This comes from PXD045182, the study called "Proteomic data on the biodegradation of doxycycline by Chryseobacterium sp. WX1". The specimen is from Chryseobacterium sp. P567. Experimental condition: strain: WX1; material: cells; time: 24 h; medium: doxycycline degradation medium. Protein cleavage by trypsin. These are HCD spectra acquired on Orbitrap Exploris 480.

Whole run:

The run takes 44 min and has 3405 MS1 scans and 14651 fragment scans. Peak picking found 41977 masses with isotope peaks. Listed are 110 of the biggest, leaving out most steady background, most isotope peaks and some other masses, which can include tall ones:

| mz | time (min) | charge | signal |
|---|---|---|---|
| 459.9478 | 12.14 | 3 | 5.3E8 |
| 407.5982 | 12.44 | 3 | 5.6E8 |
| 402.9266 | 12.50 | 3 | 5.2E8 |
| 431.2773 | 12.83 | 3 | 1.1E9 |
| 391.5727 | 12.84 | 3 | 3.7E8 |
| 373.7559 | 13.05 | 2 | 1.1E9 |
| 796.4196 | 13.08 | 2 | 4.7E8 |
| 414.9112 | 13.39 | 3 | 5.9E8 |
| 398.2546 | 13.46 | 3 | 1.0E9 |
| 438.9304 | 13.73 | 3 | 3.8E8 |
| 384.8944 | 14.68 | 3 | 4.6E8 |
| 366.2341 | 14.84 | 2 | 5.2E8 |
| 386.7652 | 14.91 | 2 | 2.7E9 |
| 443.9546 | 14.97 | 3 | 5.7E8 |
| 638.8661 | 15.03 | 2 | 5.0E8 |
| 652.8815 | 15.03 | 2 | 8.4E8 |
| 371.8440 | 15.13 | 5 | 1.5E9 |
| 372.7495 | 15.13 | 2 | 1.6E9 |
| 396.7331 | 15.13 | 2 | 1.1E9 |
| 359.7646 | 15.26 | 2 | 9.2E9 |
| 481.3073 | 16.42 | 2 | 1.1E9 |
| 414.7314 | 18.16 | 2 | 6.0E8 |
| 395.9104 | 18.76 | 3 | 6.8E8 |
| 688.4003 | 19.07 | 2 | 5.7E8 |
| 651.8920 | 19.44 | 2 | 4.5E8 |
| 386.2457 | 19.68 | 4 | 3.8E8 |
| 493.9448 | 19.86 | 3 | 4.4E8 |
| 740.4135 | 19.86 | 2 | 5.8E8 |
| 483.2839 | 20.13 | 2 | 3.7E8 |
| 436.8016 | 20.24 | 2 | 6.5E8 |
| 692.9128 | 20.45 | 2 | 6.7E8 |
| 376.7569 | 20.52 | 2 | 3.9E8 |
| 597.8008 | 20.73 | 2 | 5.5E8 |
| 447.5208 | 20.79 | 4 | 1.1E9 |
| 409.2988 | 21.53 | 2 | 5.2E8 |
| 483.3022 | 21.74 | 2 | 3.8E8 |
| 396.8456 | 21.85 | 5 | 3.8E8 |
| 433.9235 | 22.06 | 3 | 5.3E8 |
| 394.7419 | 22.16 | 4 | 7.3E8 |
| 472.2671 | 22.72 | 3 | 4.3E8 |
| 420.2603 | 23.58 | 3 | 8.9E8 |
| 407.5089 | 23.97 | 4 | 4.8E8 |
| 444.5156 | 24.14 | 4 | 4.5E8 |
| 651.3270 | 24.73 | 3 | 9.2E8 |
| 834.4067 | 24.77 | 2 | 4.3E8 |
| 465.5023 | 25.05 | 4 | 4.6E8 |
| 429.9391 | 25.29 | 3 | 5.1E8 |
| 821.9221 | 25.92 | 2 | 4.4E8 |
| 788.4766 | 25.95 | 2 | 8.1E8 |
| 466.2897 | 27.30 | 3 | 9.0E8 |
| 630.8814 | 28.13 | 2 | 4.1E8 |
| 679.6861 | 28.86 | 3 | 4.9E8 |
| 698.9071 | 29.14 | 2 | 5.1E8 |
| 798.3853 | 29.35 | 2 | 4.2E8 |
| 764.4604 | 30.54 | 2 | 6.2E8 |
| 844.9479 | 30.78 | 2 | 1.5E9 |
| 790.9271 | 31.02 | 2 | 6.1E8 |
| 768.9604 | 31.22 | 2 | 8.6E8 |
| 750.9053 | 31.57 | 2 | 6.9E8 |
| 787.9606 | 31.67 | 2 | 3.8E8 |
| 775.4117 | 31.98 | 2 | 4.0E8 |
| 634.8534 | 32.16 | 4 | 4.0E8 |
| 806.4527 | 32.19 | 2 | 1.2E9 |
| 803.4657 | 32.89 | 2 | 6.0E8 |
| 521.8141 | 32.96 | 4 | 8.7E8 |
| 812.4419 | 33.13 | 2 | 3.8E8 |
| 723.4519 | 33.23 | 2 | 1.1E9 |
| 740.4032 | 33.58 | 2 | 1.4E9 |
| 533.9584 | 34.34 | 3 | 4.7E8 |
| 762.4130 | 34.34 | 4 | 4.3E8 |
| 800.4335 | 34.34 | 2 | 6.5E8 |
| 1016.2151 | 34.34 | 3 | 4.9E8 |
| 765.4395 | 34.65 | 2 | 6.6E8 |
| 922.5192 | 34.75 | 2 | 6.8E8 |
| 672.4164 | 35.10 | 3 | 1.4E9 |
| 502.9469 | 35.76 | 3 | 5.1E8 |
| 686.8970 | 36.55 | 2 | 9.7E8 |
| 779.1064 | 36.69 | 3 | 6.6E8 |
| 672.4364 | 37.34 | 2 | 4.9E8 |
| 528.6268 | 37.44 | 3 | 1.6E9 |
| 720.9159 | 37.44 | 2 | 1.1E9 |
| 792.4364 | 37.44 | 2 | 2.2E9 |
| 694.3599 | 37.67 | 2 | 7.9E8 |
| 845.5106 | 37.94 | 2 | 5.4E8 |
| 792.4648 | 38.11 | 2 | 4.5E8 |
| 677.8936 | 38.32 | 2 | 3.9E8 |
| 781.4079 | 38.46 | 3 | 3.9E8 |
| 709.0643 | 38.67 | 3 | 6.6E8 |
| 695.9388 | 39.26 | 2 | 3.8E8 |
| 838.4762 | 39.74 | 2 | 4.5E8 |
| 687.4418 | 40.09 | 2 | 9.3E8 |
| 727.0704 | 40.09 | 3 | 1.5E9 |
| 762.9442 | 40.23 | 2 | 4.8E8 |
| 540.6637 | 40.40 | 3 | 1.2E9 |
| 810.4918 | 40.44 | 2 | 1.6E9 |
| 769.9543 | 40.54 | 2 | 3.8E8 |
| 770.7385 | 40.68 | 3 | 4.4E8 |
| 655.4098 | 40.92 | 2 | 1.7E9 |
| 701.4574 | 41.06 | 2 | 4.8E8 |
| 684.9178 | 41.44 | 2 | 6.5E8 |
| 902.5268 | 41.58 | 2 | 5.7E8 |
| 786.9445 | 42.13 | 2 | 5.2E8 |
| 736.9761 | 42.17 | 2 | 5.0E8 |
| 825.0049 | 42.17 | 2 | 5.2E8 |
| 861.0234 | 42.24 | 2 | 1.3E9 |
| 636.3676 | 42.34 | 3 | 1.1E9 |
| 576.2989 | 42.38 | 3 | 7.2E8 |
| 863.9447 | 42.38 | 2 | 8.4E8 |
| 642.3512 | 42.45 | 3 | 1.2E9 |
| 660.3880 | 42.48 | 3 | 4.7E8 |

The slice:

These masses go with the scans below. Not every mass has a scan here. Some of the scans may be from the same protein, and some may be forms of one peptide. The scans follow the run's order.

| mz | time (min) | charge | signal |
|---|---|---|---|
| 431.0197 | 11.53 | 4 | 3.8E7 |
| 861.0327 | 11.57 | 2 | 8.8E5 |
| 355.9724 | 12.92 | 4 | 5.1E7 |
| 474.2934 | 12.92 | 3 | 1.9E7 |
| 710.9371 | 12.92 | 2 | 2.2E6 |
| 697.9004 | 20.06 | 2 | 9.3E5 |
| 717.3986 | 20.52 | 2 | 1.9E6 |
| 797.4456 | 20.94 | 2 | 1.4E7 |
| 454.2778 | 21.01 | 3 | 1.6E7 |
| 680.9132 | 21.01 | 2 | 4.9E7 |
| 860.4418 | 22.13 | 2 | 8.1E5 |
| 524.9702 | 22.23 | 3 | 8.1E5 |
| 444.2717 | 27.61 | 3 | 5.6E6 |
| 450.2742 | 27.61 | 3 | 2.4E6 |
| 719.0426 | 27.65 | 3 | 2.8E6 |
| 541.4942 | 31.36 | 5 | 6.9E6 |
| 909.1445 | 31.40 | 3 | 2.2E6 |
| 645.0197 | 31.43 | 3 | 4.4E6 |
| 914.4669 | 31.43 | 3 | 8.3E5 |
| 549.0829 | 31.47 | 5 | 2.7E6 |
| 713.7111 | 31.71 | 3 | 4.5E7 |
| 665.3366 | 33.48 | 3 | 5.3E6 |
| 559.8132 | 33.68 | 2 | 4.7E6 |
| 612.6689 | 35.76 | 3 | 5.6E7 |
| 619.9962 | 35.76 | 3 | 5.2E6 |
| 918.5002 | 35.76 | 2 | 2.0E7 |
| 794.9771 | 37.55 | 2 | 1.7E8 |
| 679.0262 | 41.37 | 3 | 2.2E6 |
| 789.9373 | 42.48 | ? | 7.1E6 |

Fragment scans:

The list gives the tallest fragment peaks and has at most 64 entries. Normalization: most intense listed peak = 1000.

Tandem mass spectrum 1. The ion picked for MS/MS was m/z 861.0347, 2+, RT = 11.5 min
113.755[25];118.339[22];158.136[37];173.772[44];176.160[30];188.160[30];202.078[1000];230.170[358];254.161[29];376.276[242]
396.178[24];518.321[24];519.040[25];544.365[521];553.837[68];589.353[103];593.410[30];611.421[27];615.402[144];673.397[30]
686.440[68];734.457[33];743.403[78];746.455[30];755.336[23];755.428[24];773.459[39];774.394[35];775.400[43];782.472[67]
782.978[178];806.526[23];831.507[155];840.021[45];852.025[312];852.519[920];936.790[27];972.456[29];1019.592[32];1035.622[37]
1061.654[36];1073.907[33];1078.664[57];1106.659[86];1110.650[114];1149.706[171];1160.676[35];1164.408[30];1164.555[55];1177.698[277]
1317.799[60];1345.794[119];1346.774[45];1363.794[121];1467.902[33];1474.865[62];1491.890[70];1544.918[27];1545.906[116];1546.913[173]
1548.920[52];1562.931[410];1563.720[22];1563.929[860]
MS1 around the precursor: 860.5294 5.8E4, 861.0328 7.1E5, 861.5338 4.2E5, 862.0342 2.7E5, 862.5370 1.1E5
Proposed peptide: RPK(tmt)PGQAAAAPAK(tmt)
Match confidence: firm, 99%
Source protein: Small ribosomal subunit protein uS12 (rpsL, A0A0N1KSB0, Chryseobacterium indologenes)
Annotated peaks: 376.276 (y1) | 544.365 (y3) | 615.402 (y4) | 686.440 (y5) | 1110.650 (y10) | 1467.902 (y11) | 734.457 (y11²⁺) | 782.978 (y12²⁺) | 254.161 (b2) | 611.421 (b3) | 1035.622 (b8) | 518.321 (b8²⁺) | 1106.659 (b9) | 553.837 (b9²⁺) | 1177.698 (b10) | 589.353 (b10²⁺) | 1345.794 (b12) | 673.397 (b12²⁺) | 593.410 (b3-H2O) | 1160.676 (b10-NH3) | 1078.664 (a9) | 1149.706 (a10) | 1317.799 (a12) | 852.025 (p-H2O²⁺) | 852.519 (p-NH3²⁺) | 230.170 (tag ion)

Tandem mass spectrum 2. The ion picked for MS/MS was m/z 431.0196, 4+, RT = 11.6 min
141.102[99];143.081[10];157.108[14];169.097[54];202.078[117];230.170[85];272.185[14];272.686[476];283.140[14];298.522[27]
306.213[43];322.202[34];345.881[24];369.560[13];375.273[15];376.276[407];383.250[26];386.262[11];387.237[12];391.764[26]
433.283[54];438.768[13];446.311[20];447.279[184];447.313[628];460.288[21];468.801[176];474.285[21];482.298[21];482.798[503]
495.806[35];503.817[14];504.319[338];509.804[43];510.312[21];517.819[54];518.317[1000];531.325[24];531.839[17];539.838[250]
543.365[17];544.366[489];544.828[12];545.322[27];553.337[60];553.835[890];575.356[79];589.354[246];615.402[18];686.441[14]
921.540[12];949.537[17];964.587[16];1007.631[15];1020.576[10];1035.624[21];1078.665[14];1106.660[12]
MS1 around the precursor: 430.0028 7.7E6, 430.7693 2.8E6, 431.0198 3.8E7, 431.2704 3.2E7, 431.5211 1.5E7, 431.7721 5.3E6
The same neutral mass as scan 1, at another charge and at about the same time. The peaks in common include that scan's b8²⁺, b9, b9²⁺, b10²⁺, y1, y3, y4 and y5.
Proposed peptide: RPK(tmt)PGQAAAAPAK(tmt)
Match confidence: firm, 99%
Source protein: Small ribosomal subunit protein uS12 (rpsL, A0A0N1KSB0, Chryseobacterium indologenes)
Annotated peaks: 376.276 (y1) | 447.313 (y2) | 544.366 (y3) | 272.686 (y3²⁺) | 615.402 (y4) | 686.441 (y5) | 306.213 (b3²⁺) | 383.250 (b5²⁺) | 447.279 (b6²⁺) | 298.522 (b6³⁺) | 964.587 (b7) | 482.798 (b7²⁺) | 322.202 (b7³⁺) | 1035.624 (b8) | 518.317 (b8²⁺) | 345.881 (b8³⁺) | 1106.660 (b9) | 553.835 (b9²⁺) | 369.560 (b9³⁺) | 589.354 (b10²⁺) | 438.768 (b6-NH3²⁺) | 474.285 (b7-NH3²⁺) | 509.804 (b8-NH3²⁺) | 544.828 (b9-H2O²⁺) | 545.322 (b9-NH3²⁺) | 1007.631 (a8) | 1078.665 (a9) | 141.102 (int. AP-CO) | 143.081 (int. AA) | 169.097 (int. AP) | 283.140 (int. PGQ) | 230.170 (tag ion)

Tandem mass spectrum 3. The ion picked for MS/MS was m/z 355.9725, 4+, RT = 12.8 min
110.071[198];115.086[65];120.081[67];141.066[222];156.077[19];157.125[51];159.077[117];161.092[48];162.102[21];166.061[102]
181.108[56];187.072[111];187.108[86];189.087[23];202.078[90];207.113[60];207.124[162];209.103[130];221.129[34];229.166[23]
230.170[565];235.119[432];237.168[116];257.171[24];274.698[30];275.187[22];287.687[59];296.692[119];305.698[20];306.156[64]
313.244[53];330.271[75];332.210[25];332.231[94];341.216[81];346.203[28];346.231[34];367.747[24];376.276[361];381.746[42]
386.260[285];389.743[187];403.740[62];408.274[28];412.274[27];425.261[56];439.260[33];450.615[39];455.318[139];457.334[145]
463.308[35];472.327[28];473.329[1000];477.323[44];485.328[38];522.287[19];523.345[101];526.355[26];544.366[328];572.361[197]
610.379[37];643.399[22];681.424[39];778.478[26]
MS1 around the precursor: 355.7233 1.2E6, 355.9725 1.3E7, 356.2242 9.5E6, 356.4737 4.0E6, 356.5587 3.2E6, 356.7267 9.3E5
Proposed peptide: ADVK(tmt)PHAPK(tmt)
Match confidence: firm, 99%
Source protein: Polyribonucleotide nucleotidyltransferase (pnp, A0A411DQJ8, Chryseobacterium indologenes)
Annotated peaks: 376.276 (y1) | 473.329 (y2) | 237.168 (y2²⁺) | 544.366 (y3) | 681.424 (y4) | 341.216 (y4²⁺) | 778.478 (y5) | 389.743 (y5²⁺) | 412.274 (y7³⁺) | 450.615 (y8³⁺) | 187.072 (b2) | 643.399 (b4) | 439.260 (b6²⁺) | 455.318 (y2-H2O) | 526.355 (y3-H2O) | 159.077 (a2) | 306.156 (int. PHA) | 572.361 (int. DVK(tmt)) | 110.071 (immonium H) | 230.170 (tag ion)

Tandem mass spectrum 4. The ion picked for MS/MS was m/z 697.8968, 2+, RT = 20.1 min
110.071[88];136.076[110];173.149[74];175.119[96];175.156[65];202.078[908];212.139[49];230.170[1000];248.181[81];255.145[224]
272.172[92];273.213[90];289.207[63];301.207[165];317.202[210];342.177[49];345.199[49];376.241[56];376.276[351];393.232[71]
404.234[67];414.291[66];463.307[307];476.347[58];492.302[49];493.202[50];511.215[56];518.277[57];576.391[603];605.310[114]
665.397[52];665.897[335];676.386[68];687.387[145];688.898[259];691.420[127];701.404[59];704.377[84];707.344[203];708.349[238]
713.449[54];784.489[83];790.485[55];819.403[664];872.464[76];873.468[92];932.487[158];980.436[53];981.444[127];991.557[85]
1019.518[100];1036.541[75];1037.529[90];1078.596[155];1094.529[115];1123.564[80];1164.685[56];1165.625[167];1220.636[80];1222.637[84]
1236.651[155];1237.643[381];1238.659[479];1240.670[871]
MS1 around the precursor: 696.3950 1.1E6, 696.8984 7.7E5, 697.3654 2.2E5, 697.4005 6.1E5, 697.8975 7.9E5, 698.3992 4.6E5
Proposed peptide: (tmt)-SSGGSVDISK(tmt)
Match confidence: firm, 99%
Source protein: DUF2807 domain-containing protein (EU348_13955, A0A411DPE8, Chryseobacterium indologenes)
Annotated peaks: 376.276 (y1) | 463.307 (y2) | 576.391 (y3) | 691.420 (y4) | 790.485 (y5) | 991.557 (y8) | 1078.596 (y9) | 317.202 (b1) | 404.234 (b2) | 518.277 (b4) | 605.310 (b5) | 704.377 (b6) | 819.403 (b7) | 932.487 (b8) | 1019.518 (b9) | 289.207 (a1) | 376.241 (a2) | 676.386 (a6) | 688.898 (p-H2O²⁺) | 230.170 (tag ion)

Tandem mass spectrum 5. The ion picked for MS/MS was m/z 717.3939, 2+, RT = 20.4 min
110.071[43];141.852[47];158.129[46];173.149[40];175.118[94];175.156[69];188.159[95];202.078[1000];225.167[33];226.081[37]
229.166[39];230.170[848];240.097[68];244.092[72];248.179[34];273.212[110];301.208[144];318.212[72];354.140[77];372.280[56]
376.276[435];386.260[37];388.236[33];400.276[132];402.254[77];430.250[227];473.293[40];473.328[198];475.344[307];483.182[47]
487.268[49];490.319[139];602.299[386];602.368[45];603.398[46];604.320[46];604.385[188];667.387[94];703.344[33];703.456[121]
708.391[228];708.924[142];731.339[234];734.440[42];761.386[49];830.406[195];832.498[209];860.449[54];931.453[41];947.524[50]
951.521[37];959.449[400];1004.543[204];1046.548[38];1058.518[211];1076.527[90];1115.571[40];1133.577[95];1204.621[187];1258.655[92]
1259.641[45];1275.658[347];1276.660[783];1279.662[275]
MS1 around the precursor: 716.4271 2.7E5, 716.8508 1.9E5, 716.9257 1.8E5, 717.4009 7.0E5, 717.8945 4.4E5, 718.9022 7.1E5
Proposed peptide: (tmt)-AEGDEVEVK(tmt)
Match confidence: good, 90%
Source protein: Polyribonucleotide nucleotidyltransferase (pnp, A0A411DQJ8, Chryseobacterium indologenes)
Annotated peaks: 376.276 (y1) | 475.344 (y2) | 604.385 (y3) | 703.456 (y4) | 832.498 (y5) | 947.524 (y6) | 1004.543 (y7) | 1133.577 (y8) | 301.208 (b1) | 430.250 (b2) | 487.268 (b3) | 602.299 (b4) | 731.339 (b5) | 830.406 (b6) | 959.449 (b7) | 1058.518 (b8) | 1115.571 (y8-H2O) | 273.212 (a1) | 402.254 (a2) | 703.344 (a5) | 931.453 (a7) | 708.391 (p-H2O²⁺) | 230.170 (tag ion)

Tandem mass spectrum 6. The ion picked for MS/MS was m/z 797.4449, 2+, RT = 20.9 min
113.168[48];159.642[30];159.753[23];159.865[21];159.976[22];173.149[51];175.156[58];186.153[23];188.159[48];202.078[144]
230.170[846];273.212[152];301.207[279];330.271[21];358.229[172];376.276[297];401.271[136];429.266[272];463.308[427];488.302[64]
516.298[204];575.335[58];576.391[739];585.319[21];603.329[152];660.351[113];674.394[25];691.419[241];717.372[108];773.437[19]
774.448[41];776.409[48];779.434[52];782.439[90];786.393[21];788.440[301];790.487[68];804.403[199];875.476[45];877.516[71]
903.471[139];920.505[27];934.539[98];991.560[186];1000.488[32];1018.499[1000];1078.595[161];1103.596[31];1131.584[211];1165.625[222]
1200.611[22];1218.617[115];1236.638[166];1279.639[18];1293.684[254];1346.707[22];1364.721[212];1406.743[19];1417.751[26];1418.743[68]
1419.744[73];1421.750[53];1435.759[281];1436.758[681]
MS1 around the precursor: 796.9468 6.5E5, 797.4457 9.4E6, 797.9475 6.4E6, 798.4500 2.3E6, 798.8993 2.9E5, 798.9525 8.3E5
Against scan 4, the neutral mass is about 199.10 Da heavier. Shared peaks include scan 4's y1, y2, y3, y4, y5, y8 and y9. Moved by the same mass: scan 4's b1 to 516.298 (b4 here), b2 to 603.329 (b5 here), b4 to 717.372 (b7 here), b5 to 804.403 (b8 here), b6 to 903.471 (b9 here).
Proposed peptide: (tmt)-AGASSGGSVDISK(tmt)
Match confidence: firm, 99%
Source protein: DUF2807 domain-containing protein (EU348_13955, A0A411DPE8, Chryseobacterium indologenes)
Annotated peaks: 376.276 (y1) | 463.308 (y2) | 576.391 (y3) | 691.419 (y4) | 790.487 (y5) | 877.516 (y6) | 934.539 (y7) | 991.560 (y8) | 1078.595 (y9) | 1165.625 (y10) | 1293.684 (y12) | 301.207 (b1) | 358.229 (b2) | 429.266 (b3) | 516.298 (b4) | 603.329 (b5) | 660.351 (b6) | 717.372 (b7) | 804.403 (b8) | 903.471 (b9) | 1018.499 (b10) | 1131.584 (b11) | 1218.617 (b12) | 674.394 (y4-NH3) | 585.319 (b5-H2O) | 786.393 (b8-H2O) | 1000.488 (b10-H2O) | 1200.611 (b12-H2O) | 273.212 (a1) | 401.271 (a3) | 488.302 (a4) | 575.335 (a5) | 776.409 (a8) | 875.476 (a9) | 1103.596 (a11) | 788.440 (p-H2O²⁺) | 230.170 (tag ion)

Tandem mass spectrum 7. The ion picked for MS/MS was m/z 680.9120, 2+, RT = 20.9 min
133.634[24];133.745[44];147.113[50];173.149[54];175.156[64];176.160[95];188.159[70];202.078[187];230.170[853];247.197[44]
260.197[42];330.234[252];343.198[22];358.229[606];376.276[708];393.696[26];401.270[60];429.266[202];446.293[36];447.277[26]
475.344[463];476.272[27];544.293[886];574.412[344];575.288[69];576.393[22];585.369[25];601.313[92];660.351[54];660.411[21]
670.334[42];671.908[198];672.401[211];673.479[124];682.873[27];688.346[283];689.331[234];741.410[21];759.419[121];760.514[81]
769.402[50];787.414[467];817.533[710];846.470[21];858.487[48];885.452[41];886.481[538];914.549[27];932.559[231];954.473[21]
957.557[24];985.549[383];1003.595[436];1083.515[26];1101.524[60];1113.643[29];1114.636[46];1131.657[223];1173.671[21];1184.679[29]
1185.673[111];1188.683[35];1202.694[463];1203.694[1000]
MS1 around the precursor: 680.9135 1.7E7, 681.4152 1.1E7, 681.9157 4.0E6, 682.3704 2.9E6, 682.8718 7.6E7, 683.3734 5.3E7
Proposed peptide: (tmt)-QADGSVVVK(tmt)
Match confidence: firm, 99%
Source protein: Polyribonucleotide nucleotidyltransferase (pnp, A0A411DQJ8, Chryseobacterium indologenes)
Annotated peaks: 376.276 (y1) | 475.344 (y2) | 574.412 (y3) | 673.479 (y4) | 760.514 (y5) | 817.533 (y6) | 932.559 (y7) | 1003.595 (y8) | 358.229 (b1) | 429.266 (b2) | 544.293 (b3) | 601.313 (b4) | 688.346 (b5) | 787.414 (b6) | 886.481 (b7) | 985.549 (b8) | 914.549 (y7-H2O) | 670.334 (b5-H2O) | 769.402 (b6-H2O) | 330.234 (a1) | 401.270 (a2) | 660.351 (a5) | 759.419 (a6) | 858.487 (a7) | 957.557 (a8) | 671.908 (p-H2O²⁺) | 672.401 (p-NH3²⁺) | 343.198 (int. GSVV) | 230.170 (tag ion)

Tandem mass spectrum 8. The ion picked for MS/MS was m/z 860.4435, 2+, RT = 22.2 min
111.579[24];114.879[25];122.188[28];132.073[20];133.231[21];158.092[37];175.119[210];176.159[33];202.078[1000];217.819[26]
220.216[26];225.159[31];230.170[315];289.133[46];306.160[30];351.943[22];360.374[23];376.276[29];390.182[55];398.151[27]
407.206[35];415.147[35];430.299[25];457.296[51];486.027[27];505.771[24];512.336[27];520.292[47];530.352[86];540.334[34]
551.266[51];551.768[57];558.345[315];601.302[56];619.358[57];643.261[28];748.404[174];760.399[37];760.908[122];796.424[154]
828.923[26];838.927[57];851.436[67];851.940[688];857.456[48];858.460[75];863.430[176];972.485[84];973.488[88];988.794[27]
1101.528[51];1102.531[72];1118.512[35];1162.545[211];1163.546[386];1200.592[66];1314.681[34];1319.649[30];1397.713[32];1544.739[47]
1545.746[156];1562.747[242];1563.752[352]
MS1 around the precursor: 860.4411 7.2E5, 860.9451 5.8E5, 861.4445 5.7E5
Proposed peptide: EAK(tmt)PSDDEVLTMR
Match confidence: firm, 99%
Source protein: Polyribonucleotide nucleotidyltransferase (pnp, A0A411DQJ8, Chryseobacterium indologenes)
Annotated peaks: 175.119 (y1) | 306.160 (y2) | 407.206 (y3) | 520.292 (y4) | 619.358 (y5) | 748.404 (y6) | 863.430 (y7) | 1162.545 (y10) | 760.399 (y11²⁺) | 558.345 (b3) | 857.456 (b6) | 972.485 (b7) | 1101.528 (b8) | 551.266 (b8²⁺) | 1200.592 (b9) | 158.092 (y1-NH3) | 289.133 (y2-NH3) | 390.182 (y3-NH3) | 540.334 (b3-H2O) | 1397.713 (b11-NH3) | 530.352 (a3) | 851.436 (p-H2O²⁺) | 415.147 (int. PSDD) | 643.261 (int. PSDDEV) | 230.170 (tag ion) | 551.768 (b8²⁺ iso1) | 973.488 (b7 iso1)

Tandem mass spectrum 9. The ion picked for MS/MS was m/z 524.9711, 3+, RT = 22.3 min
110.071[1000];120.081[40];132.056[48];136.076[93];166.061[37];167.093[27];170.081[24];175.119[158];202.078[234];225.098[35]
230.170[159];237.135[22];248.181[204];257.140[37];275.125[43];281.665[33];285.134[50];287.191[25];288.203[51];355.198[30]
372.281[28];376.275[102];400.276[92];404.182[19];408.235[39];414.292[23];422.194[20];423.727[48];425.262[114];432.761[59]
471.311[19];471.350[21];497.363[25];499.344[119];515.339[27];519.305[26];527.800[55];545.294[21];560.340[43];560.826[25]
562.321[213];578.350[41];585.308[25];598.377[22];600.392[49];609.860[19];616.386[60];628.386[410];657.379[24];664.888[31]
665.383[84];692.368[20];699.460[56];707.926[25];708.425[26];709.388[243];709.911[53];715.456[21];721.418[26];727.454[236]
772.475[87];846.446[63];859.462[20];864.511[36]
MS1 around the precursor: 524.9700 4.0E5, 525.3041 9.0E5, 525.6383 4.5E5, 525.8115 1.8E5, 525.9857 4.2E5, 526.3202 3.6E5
Proposed peptide: (tmt)-GLVEVHFHHLR
Match confidence: firm, 99%
Source protein: tRNA (guanine-N(1)-)-methyltransferase (trmD, A0A411DKG8, Chryseobacterium indologenes)
Annotated peaks: 175.119 (y1) | 288.203 (y2) | 425.262 (y3) | 562.321 (y4) | 281.665 (y4²⁺) | 709.388 (y5) | 355.198 (y5²⁺) | 846.446 (y6) | 423.727 (y6²⁺) | 287.191 (b1) | 400.276 (b2) | 499.344 (b3) | 628.386 (b4) | 727.454 (b5) | 864.511 (b6) | 432.761 (b6²⁺) | 408.235 (y3-NH3) | 545.294 (y4-NH3) | 692.368 (y5-NH3) | 372.281 (a2) | 471.350 (a3) | 600.392 (a4) | 699.460 (a5) | 237.135 (int. VH) | 257.140 (int. HF-CO) | 275.125 (int. HH) | 285.134 (int. HF) | 422.194 (int. HFH) | 110.071 (immonium H) | 120.081 (immonium F) | 230.170 (tag ion)

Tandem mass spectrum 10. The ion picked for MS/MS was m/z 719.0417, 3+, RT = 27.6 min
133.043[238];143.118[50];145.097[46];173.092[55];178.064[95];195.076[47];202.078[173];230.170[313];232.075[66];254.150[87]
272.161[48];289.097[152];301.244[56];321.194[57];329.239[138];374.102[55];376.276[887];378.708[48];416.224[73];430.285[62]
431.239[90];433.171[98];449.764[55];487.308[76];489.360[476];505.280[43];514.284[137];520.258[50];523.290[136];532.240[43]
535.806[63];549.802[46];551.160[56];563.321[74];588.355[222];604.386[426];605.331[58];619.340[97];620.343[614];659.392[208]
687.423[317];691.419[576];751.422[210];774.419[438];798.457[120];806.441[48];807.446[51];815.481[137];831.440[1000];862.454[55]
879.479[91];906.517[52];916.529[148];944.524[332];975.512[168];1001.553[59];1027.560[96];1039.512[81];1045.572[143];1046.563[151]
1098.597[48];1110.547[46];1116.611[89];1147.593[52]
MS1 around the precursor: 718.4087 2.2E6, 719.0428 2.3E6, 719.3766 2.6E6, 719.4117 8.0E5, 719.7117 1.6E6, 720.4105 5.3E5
Proposed peptide: (tmt)-VTGTADGITAC(cam)QM(ox)DIK(tmt)
Match confidence: firm, 99%
Source protein: Polyribonucleotide nucleotidyltransferase (pnp, A0A411DQJ8, Chryseobacterium indologenes)
Annotated peaks: 376.276 (y1) | 489.360 (y2) | 604.386 (y3) | 751.422 (y4) | 879.479 (y5) | 1039.512 (y6) | 520.258 (y6²⁺) | 1110.547 (y7) | 329.239 (b1) | 430.285 (b2) | 487.308 (b3) | 588.355 (b4) | 659.392 (b5) | 774.419 (b6) | 831.440 (b7) | 944.524 (b8) | 1045.572 (b9) | 1116.611 (b10) | 687.423 (y4-CH4SO) | 815.481 (y5-CH4SO) | 862.454 (y5-NH3) | 431.239 (y5-H2O²⁺) | 975.512 (y6-CH4SO) | 1147.593 (y8-CH4SO) | 1027.560 (b9-H2O) | 1098.597 (b10-H2O) | 301.244 (a1) | 916.529 (a8) | 145.097 (int. TA-CO) | 173.092 (int. TA) | 232.075 (int. AC(cam)) | 254.150 (int. GIT-H2O) | 272.161 (int. GIT) | 289.097 (int. C(cam)Q) | 551.160 (int. C(cam)QM(ox)D) | 133.043 (immonium C(cam)) | 230.170 (tag ion)

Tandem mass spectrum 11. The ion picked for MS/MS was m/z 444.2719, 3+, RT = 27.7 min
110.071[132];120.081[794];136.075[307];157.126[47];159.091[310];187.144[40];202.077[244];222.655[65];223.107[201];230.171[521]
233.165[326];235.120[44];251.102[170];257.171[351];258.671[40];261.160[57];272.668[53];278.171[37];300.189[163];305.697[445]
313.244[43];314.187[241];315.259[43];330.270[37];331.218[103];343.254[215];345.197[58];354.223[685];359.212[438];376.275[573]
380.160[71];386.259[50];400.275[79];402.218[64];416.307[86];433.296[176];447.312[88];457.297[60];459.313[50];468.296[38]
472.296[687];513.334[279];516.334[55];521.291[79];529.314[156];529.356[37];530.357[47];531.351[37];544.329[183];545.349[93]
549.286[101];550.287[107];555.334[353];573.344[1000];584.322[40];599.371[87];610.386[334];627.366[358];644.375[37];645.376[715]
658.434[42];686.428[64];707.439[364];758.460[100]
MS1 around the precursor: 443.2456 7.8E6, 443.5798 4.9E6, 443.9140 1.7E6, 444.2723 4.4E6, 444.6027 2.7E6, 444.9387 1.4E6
Proposed peptide: (tmt)-EITIET(-h2o)GK(tmt)
Match confidence: good, 85%
Source protein: Polyribonucleotide nucleotidyltransferase (pnp, A0A411DQJ8, Chryseobacterium indologenes)
Annotated peaks: 376.275 (y1) | 433.296 (y2) | 516.334 (y3) | 258.671 (y3²⁺) | 645.376 (y4) | 758.460 (y5) | 359.212 (b1) | 472.296 (b2) | 573.344 (b3) | 686.428 (b4) | 627.366 (y4-H2O) | 314.187 (y4-H2O²⁺) | 555.334 (b3-H2O) | 331.218 (a1) | 545.349 (a3) | 658.434 (a4) | 230.171 (tag ion)

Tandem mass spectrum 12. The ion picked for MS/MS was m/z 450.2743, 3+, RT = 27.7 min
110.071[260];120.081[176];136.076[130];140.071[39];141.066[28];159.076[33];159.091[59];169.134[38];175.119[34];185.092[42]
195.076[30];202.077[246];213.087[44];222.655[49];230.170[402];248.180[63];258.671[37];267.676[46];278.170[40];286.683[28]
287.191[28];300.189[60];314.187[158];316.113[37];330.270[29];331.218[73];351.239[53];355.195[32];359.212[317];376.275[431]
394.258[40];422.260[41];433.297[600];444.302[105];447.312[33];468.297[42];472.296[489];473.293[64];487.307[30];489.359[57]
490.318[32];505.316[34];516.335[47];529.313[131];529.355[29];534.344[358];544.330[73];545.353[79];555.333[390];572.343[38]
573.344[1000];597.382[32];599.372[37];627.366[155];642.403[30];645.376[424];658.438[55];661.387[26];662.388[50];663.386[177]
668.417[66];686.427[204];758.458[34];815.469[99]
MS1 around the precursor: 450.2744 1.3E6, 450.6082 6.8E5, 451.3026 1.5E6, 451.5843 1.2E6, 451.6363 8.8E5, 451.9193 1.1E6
Against scan 11, this peptide measures about 18.01 Da heavier. The peaks in common include that scan's b1, b2, b3, b4, y1 and y2. Moved by the same mass, divided by the ion's charge: scan 11's y3 to 534.344, y3²⁺ to 267.676, y4 to 663.386.
Proposed peptide: (tmt)-EITIETGK(tmt)
Match confidence: firm, 98%
Source protein: Polyribonucleotide nucleotidyltransferase (pnp, A0A411DQJ8, Chryseobacterium indologenes)
Annotated peaks: 376.275 (y1) | 433.297 (y2) | 534.344 (y3) | 267.676 (y3²⁺) | 663.386 (y4) | 359.212 (b1) | 472.296 (b2) | 573.344 (b3) | 686.427 (b4) | 815.469 (b5) | 516.335 (y3-H2O) | 258.671 (y3-H2O²⁺) | 645.376 (y4-H2O) | 758.458 (y5-H2O) | 555.333 (b3-H2O) | 668.417 (b4-H2O) | 331.218 (a1) | 444.302 (a2) | 545.353 (a3) | 141.066 (int. TG-H2O) | 159.076 (int. TG) | 230.170 (tag ion)

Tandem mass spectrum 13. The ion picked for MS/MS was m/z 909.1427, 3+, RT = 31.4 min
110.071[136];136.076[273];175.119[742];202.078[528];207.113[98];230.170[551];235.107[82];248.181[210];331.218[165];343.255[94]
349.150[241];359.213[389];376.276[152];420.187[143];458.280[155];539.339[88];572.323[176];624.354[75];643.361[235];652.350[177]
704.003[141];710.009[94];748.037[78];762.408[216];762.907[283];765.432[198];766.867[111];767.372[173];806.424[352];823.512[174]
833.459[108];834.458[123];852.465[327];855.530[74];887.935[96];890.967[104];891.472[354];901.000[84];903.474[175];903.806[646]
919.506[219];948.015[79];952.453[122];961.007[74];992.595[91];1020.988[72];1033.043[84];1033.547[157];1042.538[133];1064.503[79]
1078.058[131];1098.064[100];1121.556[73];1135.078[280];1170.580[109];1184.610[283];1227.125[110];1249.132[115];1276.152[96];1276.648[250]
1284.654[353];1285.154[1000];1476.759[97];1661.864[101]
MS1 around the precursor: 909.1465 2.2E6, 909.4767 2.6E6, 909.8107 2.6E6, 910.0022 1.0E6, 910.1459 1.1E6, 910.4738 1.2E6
Proposed peptide: (tmt)-EVNAYIPGEGHNLQEHSIVLVR with a sodium ion in place of a proton (+21.982 Da) (unlocalised)
Match confidence: tentative, 40%
Source protein: Small ribosomal subunit protein uS12 (rpsL, A0A0N1KSB0, Chryseobacterium indologenes), if the peptide is right
Annotated peaks: 175.119 (y1) | 823.512 (y7) | 359.213 (b1) | 458.280 (b2) | 572.323 (b3) | 643.361 (b4) | 806.424 (b5) | 919.506 (b6) | 766.867 (b12²⁺) | 1276.152 (b21²⁺) | 331.218 (a1) | 903.474 (p-NH3³⁺) | 349.150 (int. NAY) | 110.071 (immonium H) | 136.076 (immonium Y) | 230.170 (tag ion) | 767.372 (b12²⁺ iso1) | 1276.648 (b21²⁺ iso1)

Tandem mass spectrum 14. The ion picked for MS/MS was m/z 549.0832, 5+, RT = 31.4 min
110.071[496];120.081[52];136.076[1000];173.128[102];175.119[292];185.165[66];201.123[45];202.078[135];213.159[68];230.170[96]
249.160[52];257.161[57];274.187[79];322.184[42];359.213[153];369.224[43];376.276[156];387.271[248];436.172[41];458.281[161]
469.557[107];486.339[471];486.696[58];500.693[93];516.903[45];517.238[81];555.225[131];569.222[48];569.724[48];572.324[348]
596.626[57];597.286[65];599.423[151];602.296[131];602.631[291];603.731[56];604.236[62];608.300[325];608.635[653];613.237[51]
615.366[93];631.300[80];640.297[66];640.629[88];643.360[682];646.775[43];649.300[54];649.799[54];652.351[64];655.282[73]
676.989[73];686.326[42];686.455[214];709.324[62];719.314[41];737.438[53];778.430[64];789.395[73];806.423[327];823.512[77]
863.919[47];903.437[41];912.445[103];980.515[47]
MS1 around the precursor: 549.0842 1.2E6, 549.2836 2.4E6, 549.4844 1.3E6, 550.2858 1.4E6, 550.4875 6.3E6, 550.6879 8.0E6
Proposed peptide: (tmt)-EVNAYIPGEGHNLQEHSIVLVR with a calcium ion in place of two protons (+37.947 Da); the site is not settled
Match confidence: good, 90%
Source protein: Small ribosomal subunit protein uS12 (rpsL, A0A0N1KSB0, Chryseobacterium indologenes)
Annotated peaks: 175.119 (y1) | 274.187 (y2) | 387.271 (y3) | 486.339 (y4) | 599.423 (y5) | 686.455 (y6) | 823.512 (y7) | 608.300 (y16³⁺) | 359.213 (b1) | 458.281 (b2) | 572.324 (b3) | 643.360 (b4) | 806.423 (b5) | 257.161 (y2-NH3) | 903.437 (y16-NH3²⁺) | 789.395 (b5-NH3) | 615.366 (a4) | 778.430 (a5) | 173.128 (int. SI-CO) | 185.165 (int. IV-CO) | 201.123 (int. SI) | 213.159 (int. IV) | 110.071 (immonium H) | 136.076 (immonium Y) | 230.170 (tag ion) | 608.635 (y16³⁺ iso1)

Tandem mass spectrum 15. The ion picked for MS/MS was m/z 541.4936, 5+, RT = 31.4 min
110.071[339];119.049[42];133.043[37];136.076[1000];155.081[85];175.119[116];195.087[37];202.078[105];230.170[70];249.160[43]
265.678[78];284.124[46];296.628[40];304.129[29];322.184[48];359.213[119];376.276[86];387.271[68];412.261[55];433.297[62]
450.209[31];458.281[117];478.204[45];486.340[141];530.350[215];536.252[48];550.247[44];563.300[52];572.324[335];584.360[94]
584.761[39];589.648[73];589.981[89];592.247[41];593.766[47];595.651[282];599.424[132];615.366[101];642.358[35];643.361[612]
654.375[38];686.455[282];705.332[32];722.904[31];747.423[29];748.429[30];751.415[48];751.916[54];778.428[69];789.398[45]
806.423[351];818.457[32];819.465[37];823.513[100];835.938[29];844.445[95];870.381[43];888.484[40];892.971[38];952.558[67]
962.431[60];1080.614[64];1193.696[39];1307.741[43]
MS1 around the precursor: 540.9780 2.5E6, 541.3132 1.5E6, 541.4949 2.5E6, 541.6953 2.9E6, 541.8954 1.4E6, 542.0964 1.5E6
Against scan 14, the neutral mass is about 37.95 Da lighter. The peaks in common include that scan's b4, b5, y1, y3, y4, y5, y6 and y7. Moved by the same mass, divided by the ion's charge: that scan's y16³⁺ to 595.651.
Proposed peptide: (tmt)-EVNAYIPGEGHNLQEHSIVLVR
Match confidence: firm, 99%
Source protein: Small ribosomal subunit protein uS12 (rpsL, A0A0N1KSB0, Chryseobacterium indologenes)
Annotated peaks: 175.119 (y1) | 387.271 (y3) | 486.340 (y4) | 599.424 (y5) | 686.455 (y6) | 823.513 (y7) | 412.261 (y7²⁺) | 952.558 (y8) | 1080.614 (y9) | 1193.696 (y10) | 1307.741 (y11) | 654.375 (y11²⁺) | 722.904 (y12²⁺) | 751.415 (y13²⁺) | 844.445 (y15²⁺) | 563.300 (y15³⁺) | 892.971 (y16²⁺) | 595.651 (y16³⁺) | 359.213 (b1) | 458.281 (b2) | 572.324 (b3) | 643.361 (b4) | 806.423 (b5) | 835.938 (y15-NH3²⁺) | 789.398 (b5-NH3) | 615.366 (a4) | 778.428 (a5) | 155.081 (int. PG) | 195.087 (int. GH) | 284.124 (int. PGE) | 478.204 (int. PGEGH) | 592.247 (int. PGEGHN) | 110.071 (immonium H) | 136.076 (immonium Y) | 230.170 (tag ion) | 751.916 (y13²⁺ iso1)
Likely also present: (tmt)-GTPVYAC(cam)LPGK(tmt), 3+, precursor 540.98. Ions: 376.276 (y1) | 433.297 (y2) | 530.350 (y3) | 584.360 (b4) | 747.423 (b5) | 818.457 (b6)

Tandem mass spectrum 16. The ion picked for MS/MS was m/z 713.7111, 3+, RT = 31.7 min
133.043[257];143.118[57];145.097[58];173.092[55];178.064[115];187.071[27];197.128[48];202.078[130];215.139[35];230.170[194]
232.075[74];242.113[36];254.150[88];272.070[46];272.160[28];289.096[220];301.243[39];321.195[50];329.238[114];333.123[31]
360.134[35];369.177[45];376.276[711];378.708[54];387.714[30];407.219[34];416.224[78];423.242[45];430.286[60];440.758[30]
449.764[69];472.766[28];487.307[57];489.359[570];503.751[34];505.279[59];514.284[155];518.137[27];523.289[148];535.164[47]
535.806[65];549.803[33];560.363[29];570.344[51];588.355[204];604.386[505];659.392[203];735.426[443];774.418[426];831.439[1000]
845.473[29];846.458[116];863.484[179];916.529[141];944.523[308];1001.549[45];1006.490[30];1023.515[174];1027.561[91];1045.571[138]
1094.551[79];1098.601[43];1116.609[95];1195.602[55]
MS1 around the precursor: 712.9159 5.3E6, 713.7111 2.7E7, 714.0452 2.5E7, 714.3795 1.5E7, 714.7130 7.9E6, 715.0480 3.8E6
Relative to scan 10, the neutral mass is about 15.99 Da lighter. The peaks in common include that scan's b6, b7, b8, b9, b10, y1, y2 and y3. Shifted by that mass: that scan's y4 to 735.426, y5 to 863.484, y6 to 1023.515, y7 to 1094.551.
Proposed peptide: (tmt)-VTGTADGITAC(cam)QMDIK(tmt)
Match confidence: firm, 99%
Source protein: Polyribonucleotide nucleotidyltransferase (pnp, A0A411DQJ8, Chryseobacterium indologenes)
Annotated peaks: 376.276 (y1) | 489.359 (y2) | 604.386 (y3) | 735.426 (y4) | 863.484 (y5) | 1023.515 (y6) | 1094.551 (y7) | 1195.602 (y8) | 329.238 (b1) | 430.286 (b2) | 487.307 (b3) | 588.355 (b4) | 659.392 (b5) | 774.418 (b6) | 831.439 (b7) | 944.523 (b8) | 1045.571 (b9) | 1116.609 (b10) | 845.473 (y5-H2O) | 846.458 (y5-NH3) | 423.242 (y5-H2O²⁺) | 1006.490 (y6-NH3) | 503.751 (y6-NH3²⁺) | 570.344 (b4-H2O) | 1027.561 (b9-H2O) | 1098.601 (b10-H2O) | 301.243 (a1) | 560.363 (a4) | 916.529 (a8) | 145.097 (int. TA-CO) | 173.092 (int. TA) | 187.071 (int. AD) | 197.128 (int. IT-H2O) | 215.139 (int. IT) | 232.075 (int. AC(cam)) | 254.150 (int. GIT-H2O) | 272.160 (int. GIT) | 289.096 (int. C(cam)Q) | 333.123 (int. TAC(cam)) | 360.134 (int. AC(cam)Q) | 535.164 (int. C(cam)QMD) | 133.043 (immonium C(cam)) | 230.170 (tag ion)

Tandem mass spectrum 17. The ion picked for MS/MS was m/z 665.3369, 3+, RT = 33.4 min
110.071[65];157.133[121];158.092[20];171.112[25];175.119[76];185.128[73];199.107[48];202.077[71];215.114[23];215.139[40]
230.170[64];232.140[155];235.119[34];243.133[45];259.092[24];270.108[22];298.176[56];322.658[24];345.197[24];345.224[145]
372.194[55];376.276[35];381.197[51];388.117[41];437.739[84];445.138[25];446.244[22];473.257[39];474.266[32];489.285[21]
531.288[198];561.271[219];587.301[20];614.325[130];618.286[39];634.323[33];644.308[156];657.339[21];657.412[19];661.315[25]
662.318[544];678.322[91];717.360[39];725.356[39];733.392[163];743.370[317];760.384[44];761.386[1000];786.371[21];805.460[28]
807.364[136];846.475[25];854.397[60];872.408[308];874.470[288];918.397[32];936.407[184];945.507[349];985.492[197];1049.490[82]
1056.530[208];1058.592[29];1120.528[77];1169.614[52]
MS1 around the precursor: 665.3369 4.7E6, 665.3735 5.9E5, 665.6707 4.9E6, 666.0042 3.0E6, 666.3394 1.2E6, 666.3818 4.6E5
Proposed peptide: (tmt)-DTDTVIAIEEM(ox)GEIGR
Match confidence: firm, 99%
Source protein: Polyribonucleotide nucleotidyltransferase (pnp, A0A411DQJ8, Chryseobacterium indologenes)
Annotated peaks: 175.119 (y1) | 232.140 (y2) | 345.224 (y3) | 474.266 (y4) | 531.288 (y5) | 678.322 (y6) | 807.364 (y7) | 936.407 (y8) | 1049.490 (y9) | 1120.528 (y10) | 345.197 (b1) | 446.244 (b2) | 561.271 (b3) | 662.318 (b4) | 761.386 (b5) | 874.470 (b6) | 945.507 (b7) | 1058.592 (b8) | 158.092 (y1-NH3) | 215.114 (y2-NH3) | 614.325 (y6-CH4SO) | 872.408 (y8-CH4SO) | 918.397 (y8-H2O) | 985.492 (y9-CH4SO) | 1056.530 (y10-CH4SO) | 644.308 (b4-H2O) | 743.370 (b5-H2O) | 1169.614 (b9-H2O) | 634.323 (a4) | 733.392 (a5) | 846.475 (a6) | 157.133 (int. IA-CO) | 171.112 (int. IG) | 185.128 (int. IA) | 215.139 (int. IE-CO) | 243.133 (int. IE) | 259.092 (int. EE) | 230.170 (tag ion)

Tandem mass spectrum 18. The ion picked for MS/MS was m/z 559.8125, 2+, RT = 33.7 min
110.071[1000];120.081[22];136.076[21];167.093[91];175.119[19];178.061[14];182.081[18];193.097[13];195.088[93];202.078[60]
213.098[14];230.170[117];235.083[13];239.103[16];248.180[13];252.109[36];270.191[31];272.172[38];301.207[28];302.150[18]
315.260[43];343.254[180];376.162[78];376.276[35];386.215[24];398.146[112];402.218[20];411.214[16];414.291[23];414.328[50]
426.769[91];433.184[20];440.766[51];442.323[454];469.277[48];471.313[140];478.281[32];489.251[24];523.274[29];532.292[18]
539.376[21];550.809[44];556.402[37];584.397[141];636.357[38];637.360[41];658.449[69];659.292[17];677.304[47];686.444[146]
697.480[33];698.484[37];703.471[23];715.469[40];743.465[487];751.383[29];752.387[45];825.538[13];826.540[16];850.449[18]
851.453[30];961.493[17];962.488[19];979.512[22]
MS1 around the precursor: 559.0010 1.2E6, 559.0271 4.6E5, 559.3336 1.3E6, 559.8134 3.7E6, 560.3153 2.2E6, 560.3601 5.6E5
Proposed peptide: (tmt)-IVPFGHGY
Match confidence: firm, 99%
Source protein: Lipoprotein signal peptidase (lspA, A0A411DNU8, Chryseobacterium indologenes)
Annotated peaks: 182.081 (y1) | 239.103 (y2) | 376.162 (y3) | 433.184 (y4) | 677.304 (y6) | 343.254 (b1) | 442.323 (b2) | 539.376 (b3) | 686.444 (b4) | 743.465 (b5) | 440.766 (b6²⁺) | 469.277 (b7²⁺) | 315.260 (a1) | 414.328 (a2) | 658.449 (a4) | 715.469 (a5) | 550.809 (p-H2O²⁺) | 167.093 (int. GH-CO) | 195.088 (int. GH) | 252.109 (int. GHG) | 302.150 (int. PFG) | 110.071 (immonium H) | 120.081 (immonium F) | 136.076 (immonium Y) | 230.170 (tag ion)

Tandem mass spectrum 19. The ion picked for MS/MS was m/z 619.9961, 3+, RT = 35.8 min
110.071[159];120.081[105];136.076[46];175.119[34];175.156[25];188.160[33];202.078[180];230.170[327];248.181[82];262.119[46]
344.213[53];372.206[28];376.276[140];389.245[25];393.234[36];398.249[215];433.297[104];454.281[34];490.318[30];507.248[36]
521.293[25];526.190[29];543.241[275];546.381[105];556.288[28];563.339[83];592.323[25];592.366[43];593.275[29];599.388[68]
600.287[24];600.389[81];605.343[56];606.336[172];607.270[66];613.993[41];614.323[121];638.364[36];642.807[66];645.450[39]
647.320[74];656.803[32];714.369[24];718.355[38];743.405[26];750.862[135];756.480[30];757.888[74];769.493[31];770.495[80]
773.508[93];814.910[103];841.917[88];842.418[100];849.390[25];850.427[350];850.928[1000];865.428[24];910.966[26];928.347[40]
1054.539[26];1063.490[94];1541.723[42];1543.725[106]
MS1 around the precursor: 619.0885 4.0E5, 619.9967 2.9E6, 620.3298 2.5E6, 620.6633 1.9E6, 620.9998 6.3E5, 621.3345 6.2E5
Proposed peptide: (tmt)-NSSEAMVDQVLGK(tmt) with a sodium ion in place of a proton (+21.982 Da); the site is not settled
Match confidence: good, 90%
Source protein: Ribosome maturation factor RimM (rimM, A0A411DJT9, Chryseobacterium indologenes)
Annotated peaks: 376.276 (y1) | 433.297 (y2) | 546.381 (y3) | 645.450 (y4) | 773.508 (y5) | 606.336 (y9²⁺) | 714.369 (y11²⁺) | 757.888 (y12²⁺) | 344.213 (b1) | 647.320 (b4) | 718.355 (b5) | 849.390 (b6) | 756.480 (y5-NH3) | 613.993 (p-H2O³⁺) | 614.323 (p-NH3³⁺) | 230.170 (tag ion)

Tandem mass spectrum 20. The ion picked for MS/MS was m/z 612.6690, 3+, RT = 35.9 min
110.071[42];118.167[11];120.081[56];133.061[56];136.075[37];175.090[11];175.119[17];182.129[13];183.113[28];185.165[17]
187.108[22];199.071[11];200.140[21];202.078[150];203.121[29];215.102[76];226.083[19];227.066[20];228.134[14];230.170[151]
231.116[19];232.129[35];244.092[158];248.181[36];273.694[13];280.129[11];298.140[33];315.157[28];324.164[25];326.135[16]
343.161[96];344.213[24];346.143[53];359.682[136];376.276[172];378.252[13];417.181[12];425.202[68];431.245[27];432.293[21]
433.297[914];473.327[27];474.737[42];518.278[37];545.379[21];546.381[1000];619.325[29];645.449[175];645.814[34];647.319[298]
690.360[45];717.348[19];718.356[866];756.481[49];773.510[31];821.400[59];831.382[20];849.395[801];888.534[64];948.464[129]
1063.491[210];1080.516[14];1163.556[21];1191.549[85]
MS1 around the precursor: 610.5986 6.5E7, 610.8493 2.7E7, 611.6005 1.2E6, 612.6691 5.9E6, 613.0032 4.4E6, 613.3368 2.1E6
Against scan 19, this peptide measures about 21.98 Da lighter. Recurring here: that scan's b4, b5, b6, y1, y2, y3, y4 and y5.
Proposed peptide: (tmt)-NSSEAMVDQVLGK(tmt)
Match confidence: firm, 99%
Source protein: Ribosome maturation factor RimM (rimM, A0A411DJT9, Chryseobacterium indologenes)
Annotated peaks: 376.276 (y1) | 433.297 (y2) | 546.381 (y3) | 273.694 (y3²⁺) | 645.449 (y4) | 773.510 (y5) | 888.534 (y6) | 344.213 (b1) | 431.245 (b2) | 518.278 (b3) | 647.319 (b4) | 718.356 (b5) | 849.395 (b6) | 948.464 (b7) | 1063.491 (b8) | 1191.549 (b9) | 756.481 (y5-NH3) | 831.382 (b6-H2O) | 619.325 (a4) | 690.360 (a5) | 821.400 (a6) | 1163.556 (a9) | 187.108 (int. VD-CO) | 200.140 (int. QV-CO) | 203.121 (int. MV-CO) | 215.102 (int. VD) | 228.134 (int. QV) | 231.116 (int. MV) | 244.092 (int. DQ) | 343.161 (int. VDQ) | 346.143 (int. MVD) | 417.181 (int. AMVD) | 230.170 (tag ion)

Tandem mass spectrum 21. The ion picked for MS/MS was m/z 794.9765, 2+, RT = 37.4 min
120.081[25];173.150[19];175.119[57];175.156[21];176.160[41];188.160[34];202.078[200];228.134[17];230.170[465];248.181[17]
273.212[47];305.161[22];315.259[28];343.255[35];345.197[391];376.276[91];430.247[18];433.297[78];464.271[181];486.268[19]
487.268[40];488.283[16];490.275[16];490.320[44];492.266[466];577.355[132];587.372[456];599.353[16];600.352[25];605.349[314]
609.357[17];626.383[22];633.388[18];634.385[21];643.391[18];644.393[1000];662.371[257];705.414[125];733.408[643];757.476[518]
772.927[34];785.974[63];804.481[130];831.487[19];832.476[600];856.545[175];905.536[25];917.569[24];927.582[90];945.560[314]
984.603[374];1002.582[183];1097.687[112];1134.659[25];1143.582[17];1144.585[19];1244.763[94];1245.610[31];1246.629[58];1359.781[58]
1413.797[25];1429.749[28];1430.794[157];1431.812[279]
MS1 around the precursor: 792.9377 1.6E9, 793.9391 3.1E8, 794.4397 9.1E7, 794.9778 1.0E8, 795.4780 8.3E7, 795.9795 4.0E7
Proposed peptide: (tmt)-DFIGAVIGPGGK(tmt)
Match confidence: firm, 99%
Source protein: Polyribonucleotide nucleotidyltransferase (pnp, A0A411DQJ8, Chryseobacterium indologenes)
Annotated peaks: 376.276 (y1) | 433.297 (y2) | 490.320 (y3) | 587.372 (y4) | 644.393 (y5) | 757.476 (y6) | 856.545 (y7) | 927.582 (y8) | 984.603 (y9) | 1097.687 (y10) | 1244.763 (y11) | 345.197 (b1) | 492.266 (b2) | 605.349 (b3) | 662.371 (b4) | 733.408 (b5) | 832.476 (b6) | 945.560 (b7) | 1002.582 (b8) | 464.271 (a2) | 577.355 (a3) | 705.414 (a5) | 804.481 (a6) | 917.569 (a7) | 785.974 (p-H2O²⁺) | 228.134 (int. GAV) | 120.081 (immonium F) | 230.170 (tag ion)

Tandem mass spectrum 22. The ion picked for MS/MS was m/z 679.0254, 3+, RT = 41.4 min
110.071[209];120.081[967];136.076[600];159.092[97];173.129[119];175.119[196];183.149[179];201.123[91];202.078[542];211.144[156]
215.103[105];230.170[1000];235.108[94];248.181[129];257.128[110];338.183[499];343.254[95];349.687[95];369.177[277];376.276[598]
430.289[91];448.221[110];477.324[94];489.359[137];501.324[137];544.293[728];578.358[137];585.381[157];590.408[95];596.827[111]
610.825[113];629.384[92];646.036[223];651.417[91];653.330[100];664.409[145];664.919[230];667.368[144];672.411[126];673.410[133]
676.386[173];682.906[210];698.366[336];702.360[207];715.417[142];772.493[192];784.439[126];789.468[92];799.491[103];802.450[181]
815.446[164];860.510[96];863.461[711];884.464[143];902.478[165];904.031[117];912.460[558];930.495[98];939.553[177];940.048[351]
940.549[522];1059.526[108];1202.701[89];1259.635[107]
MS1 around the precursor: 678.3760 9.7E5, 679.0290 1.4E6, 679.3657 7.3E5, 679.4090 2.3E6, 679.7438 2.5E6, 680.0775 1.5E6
Proposed peptide: (tmt)-EANPGVDFLPLTVDYR
Match confidence: firm, 98%
Source protein: Polyribonucleotide nucleotidyltransferase (pnp, A0A411DQJ8, Chryseobacterium indologenes)
Annotated peaks: 175.119 (y1) | 338.183 (y2) | 653.330 (y5) | 863.461 (y7) | 544.293 (b3) | 698.366 (b5) | 912.460 (b7) | 1059.526 (b8) | 884.464 (a7) | 369.177 (int. PGVD) | 120.081 (immonium F) | 136.076 (immonium Y) | 230.170 (tag ion)

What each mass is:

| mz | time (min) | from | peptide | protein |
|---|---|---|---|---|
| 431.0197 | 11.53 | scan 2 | RPK(tmt)PGQAAAAPAK(tmt) | rpsL |
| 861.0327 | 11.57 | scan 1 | RPK(tmt)PGQAAAAPAK(tmt) | rpsL |
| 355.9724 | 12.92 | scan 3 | ADVK(tmt)PHAPK(tmt) | pnp |
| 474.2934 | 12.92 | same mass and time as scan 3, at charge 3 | ADVK(tmt)PHAPK(tmt) | pnp |
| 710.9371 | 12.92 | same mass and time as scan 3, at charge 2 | ADVK(tmt)PHAPK(tmt) | pnp |
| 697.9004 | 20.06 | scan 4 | (tmt)-SSGGSVDISK(tmt) | DUF2807 domain-containing protein (A0A411DPE8) |
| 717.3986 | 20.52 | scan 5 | (tmt)-AEGDEVEVK(tmt) | pnp |
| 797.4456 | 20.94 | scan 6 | (tmt)-AGASSGGSVDISK(tmt) | DUF2807 domain-containing protein (A0A411DPE8) |
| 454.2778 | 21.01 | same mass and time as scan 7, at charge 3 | (tmt)-QADGSVVVK(tmt) | pnp |
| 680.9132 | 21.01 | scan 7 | (tmt)-QADGSVVVK(tmt) | pnp |
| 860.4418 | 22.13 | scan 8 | EAK(tmt)PSDDEVLTMR | pnp |
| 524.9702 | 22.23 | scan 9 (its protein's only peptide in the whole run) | (tmt)-GLVEVHFHHLR | trmD (rests on one peptide) |
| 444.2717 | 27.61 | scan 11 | (tmt)-EITIET(-h2o)GK(tmt) | pnp |
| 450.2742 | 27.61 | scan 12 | (tmt)-EITIETGK(tmt) | pnp |
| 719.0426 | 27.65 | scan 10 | (tmt)-VTGTADGITAC(cam)QM(ox)DIK(tmt) | pnp |
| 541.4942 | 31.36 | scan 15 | (tmt)-EVNAYIPGEGHNLQEHSIVLVR | rpsL |
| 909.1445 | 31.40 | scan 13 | (tmt)-EVNAYIPGEGHNLQEHSIVLVR with a sodium ion in place of a proton (+21.982 Da); the site is not settled (only a guess) | rpsL, if the peptide is right |
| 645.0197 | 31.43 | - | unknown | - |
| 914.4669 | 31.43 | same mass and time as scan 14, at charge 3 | (tmt)-EVNAYIPGEGHNLQEHSIVLVR with a calcium ion in place of two protons (+37.947 Da) (unlocalised) | rpsL |
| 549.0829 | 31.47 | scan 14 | (tmt)-EVNAYIPGEGHNLQEHSIVLVR, carrying a calcium ion in place of two protons (+37.947 Da) at an undetermined site | rpsL |
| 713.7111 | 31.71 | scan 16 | (tmt)-VTGTADGITAC(cam)QMDIK(tmt) | pnp |
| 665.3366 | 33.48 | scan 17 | (tmt)-DTDTVIAIEEM(ox)GEIGR | pnp |
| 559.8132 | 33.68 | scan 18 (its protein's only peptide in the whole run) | (tmt)-IVPFGHGY | lspA (rests on one peptide) |
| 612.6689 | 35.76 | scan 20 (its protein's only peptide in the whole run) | (tmt)-NSSEAMVDQVLGK(tmt) | rimM (rests on one peptide) |
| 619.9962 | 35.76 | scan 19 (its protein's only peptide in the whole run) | (tmt)-NSSEAMVDQVLGK(tmt), carrying a sodium ion in place of a proton (+21.982 Da) at an undetermined site | rimM (rests on one peptide) |
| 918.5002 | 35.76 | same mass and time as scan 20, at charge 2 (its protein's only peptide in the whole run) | (tmt)-NSSEAMVDQVLGK(tmt) | rimM (rests on one peptide) |
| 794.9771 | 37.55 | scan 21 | (tmt)-DFIGAVIGPGGK(tmt) | pnp |
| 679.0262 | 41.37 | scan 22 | (tmt)-EANPGVDFLPLTVDYR | pnp |
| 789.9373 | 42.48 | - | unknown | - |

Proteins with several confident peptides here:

- Scans 1, 2, 14 and 15: 2 peptides of Small ribosomal subunit protein uS12 (rpsL, A0A0N1KSB0, Chryseobacterium indologenes). These scans cover residues 62-83 and 121-133 of its 137 residues. Scan 13 may belong here too.
- Scans 3, 5, 7, 8, 10, 11, 12, 16, 17, 21 and 22: 9 peptides of Polyribonucleotide nucleotidyltransferase (pnp, A0A411DQJ8, Chryseobacterium indologenes). These scans cover residues 18-25, 29-37, 52-67, 84-96, 503-518, 554-562, 571-582, 590-605 and 676-684 of its 751 residues.
- Scans 4 and 6: 2 peptides of DUF2807 domain-containing protein (EU348_13955, A0A411DPE8, Chryseobacterium indologenes). These scans cover residues 243-255 of its 275 residues.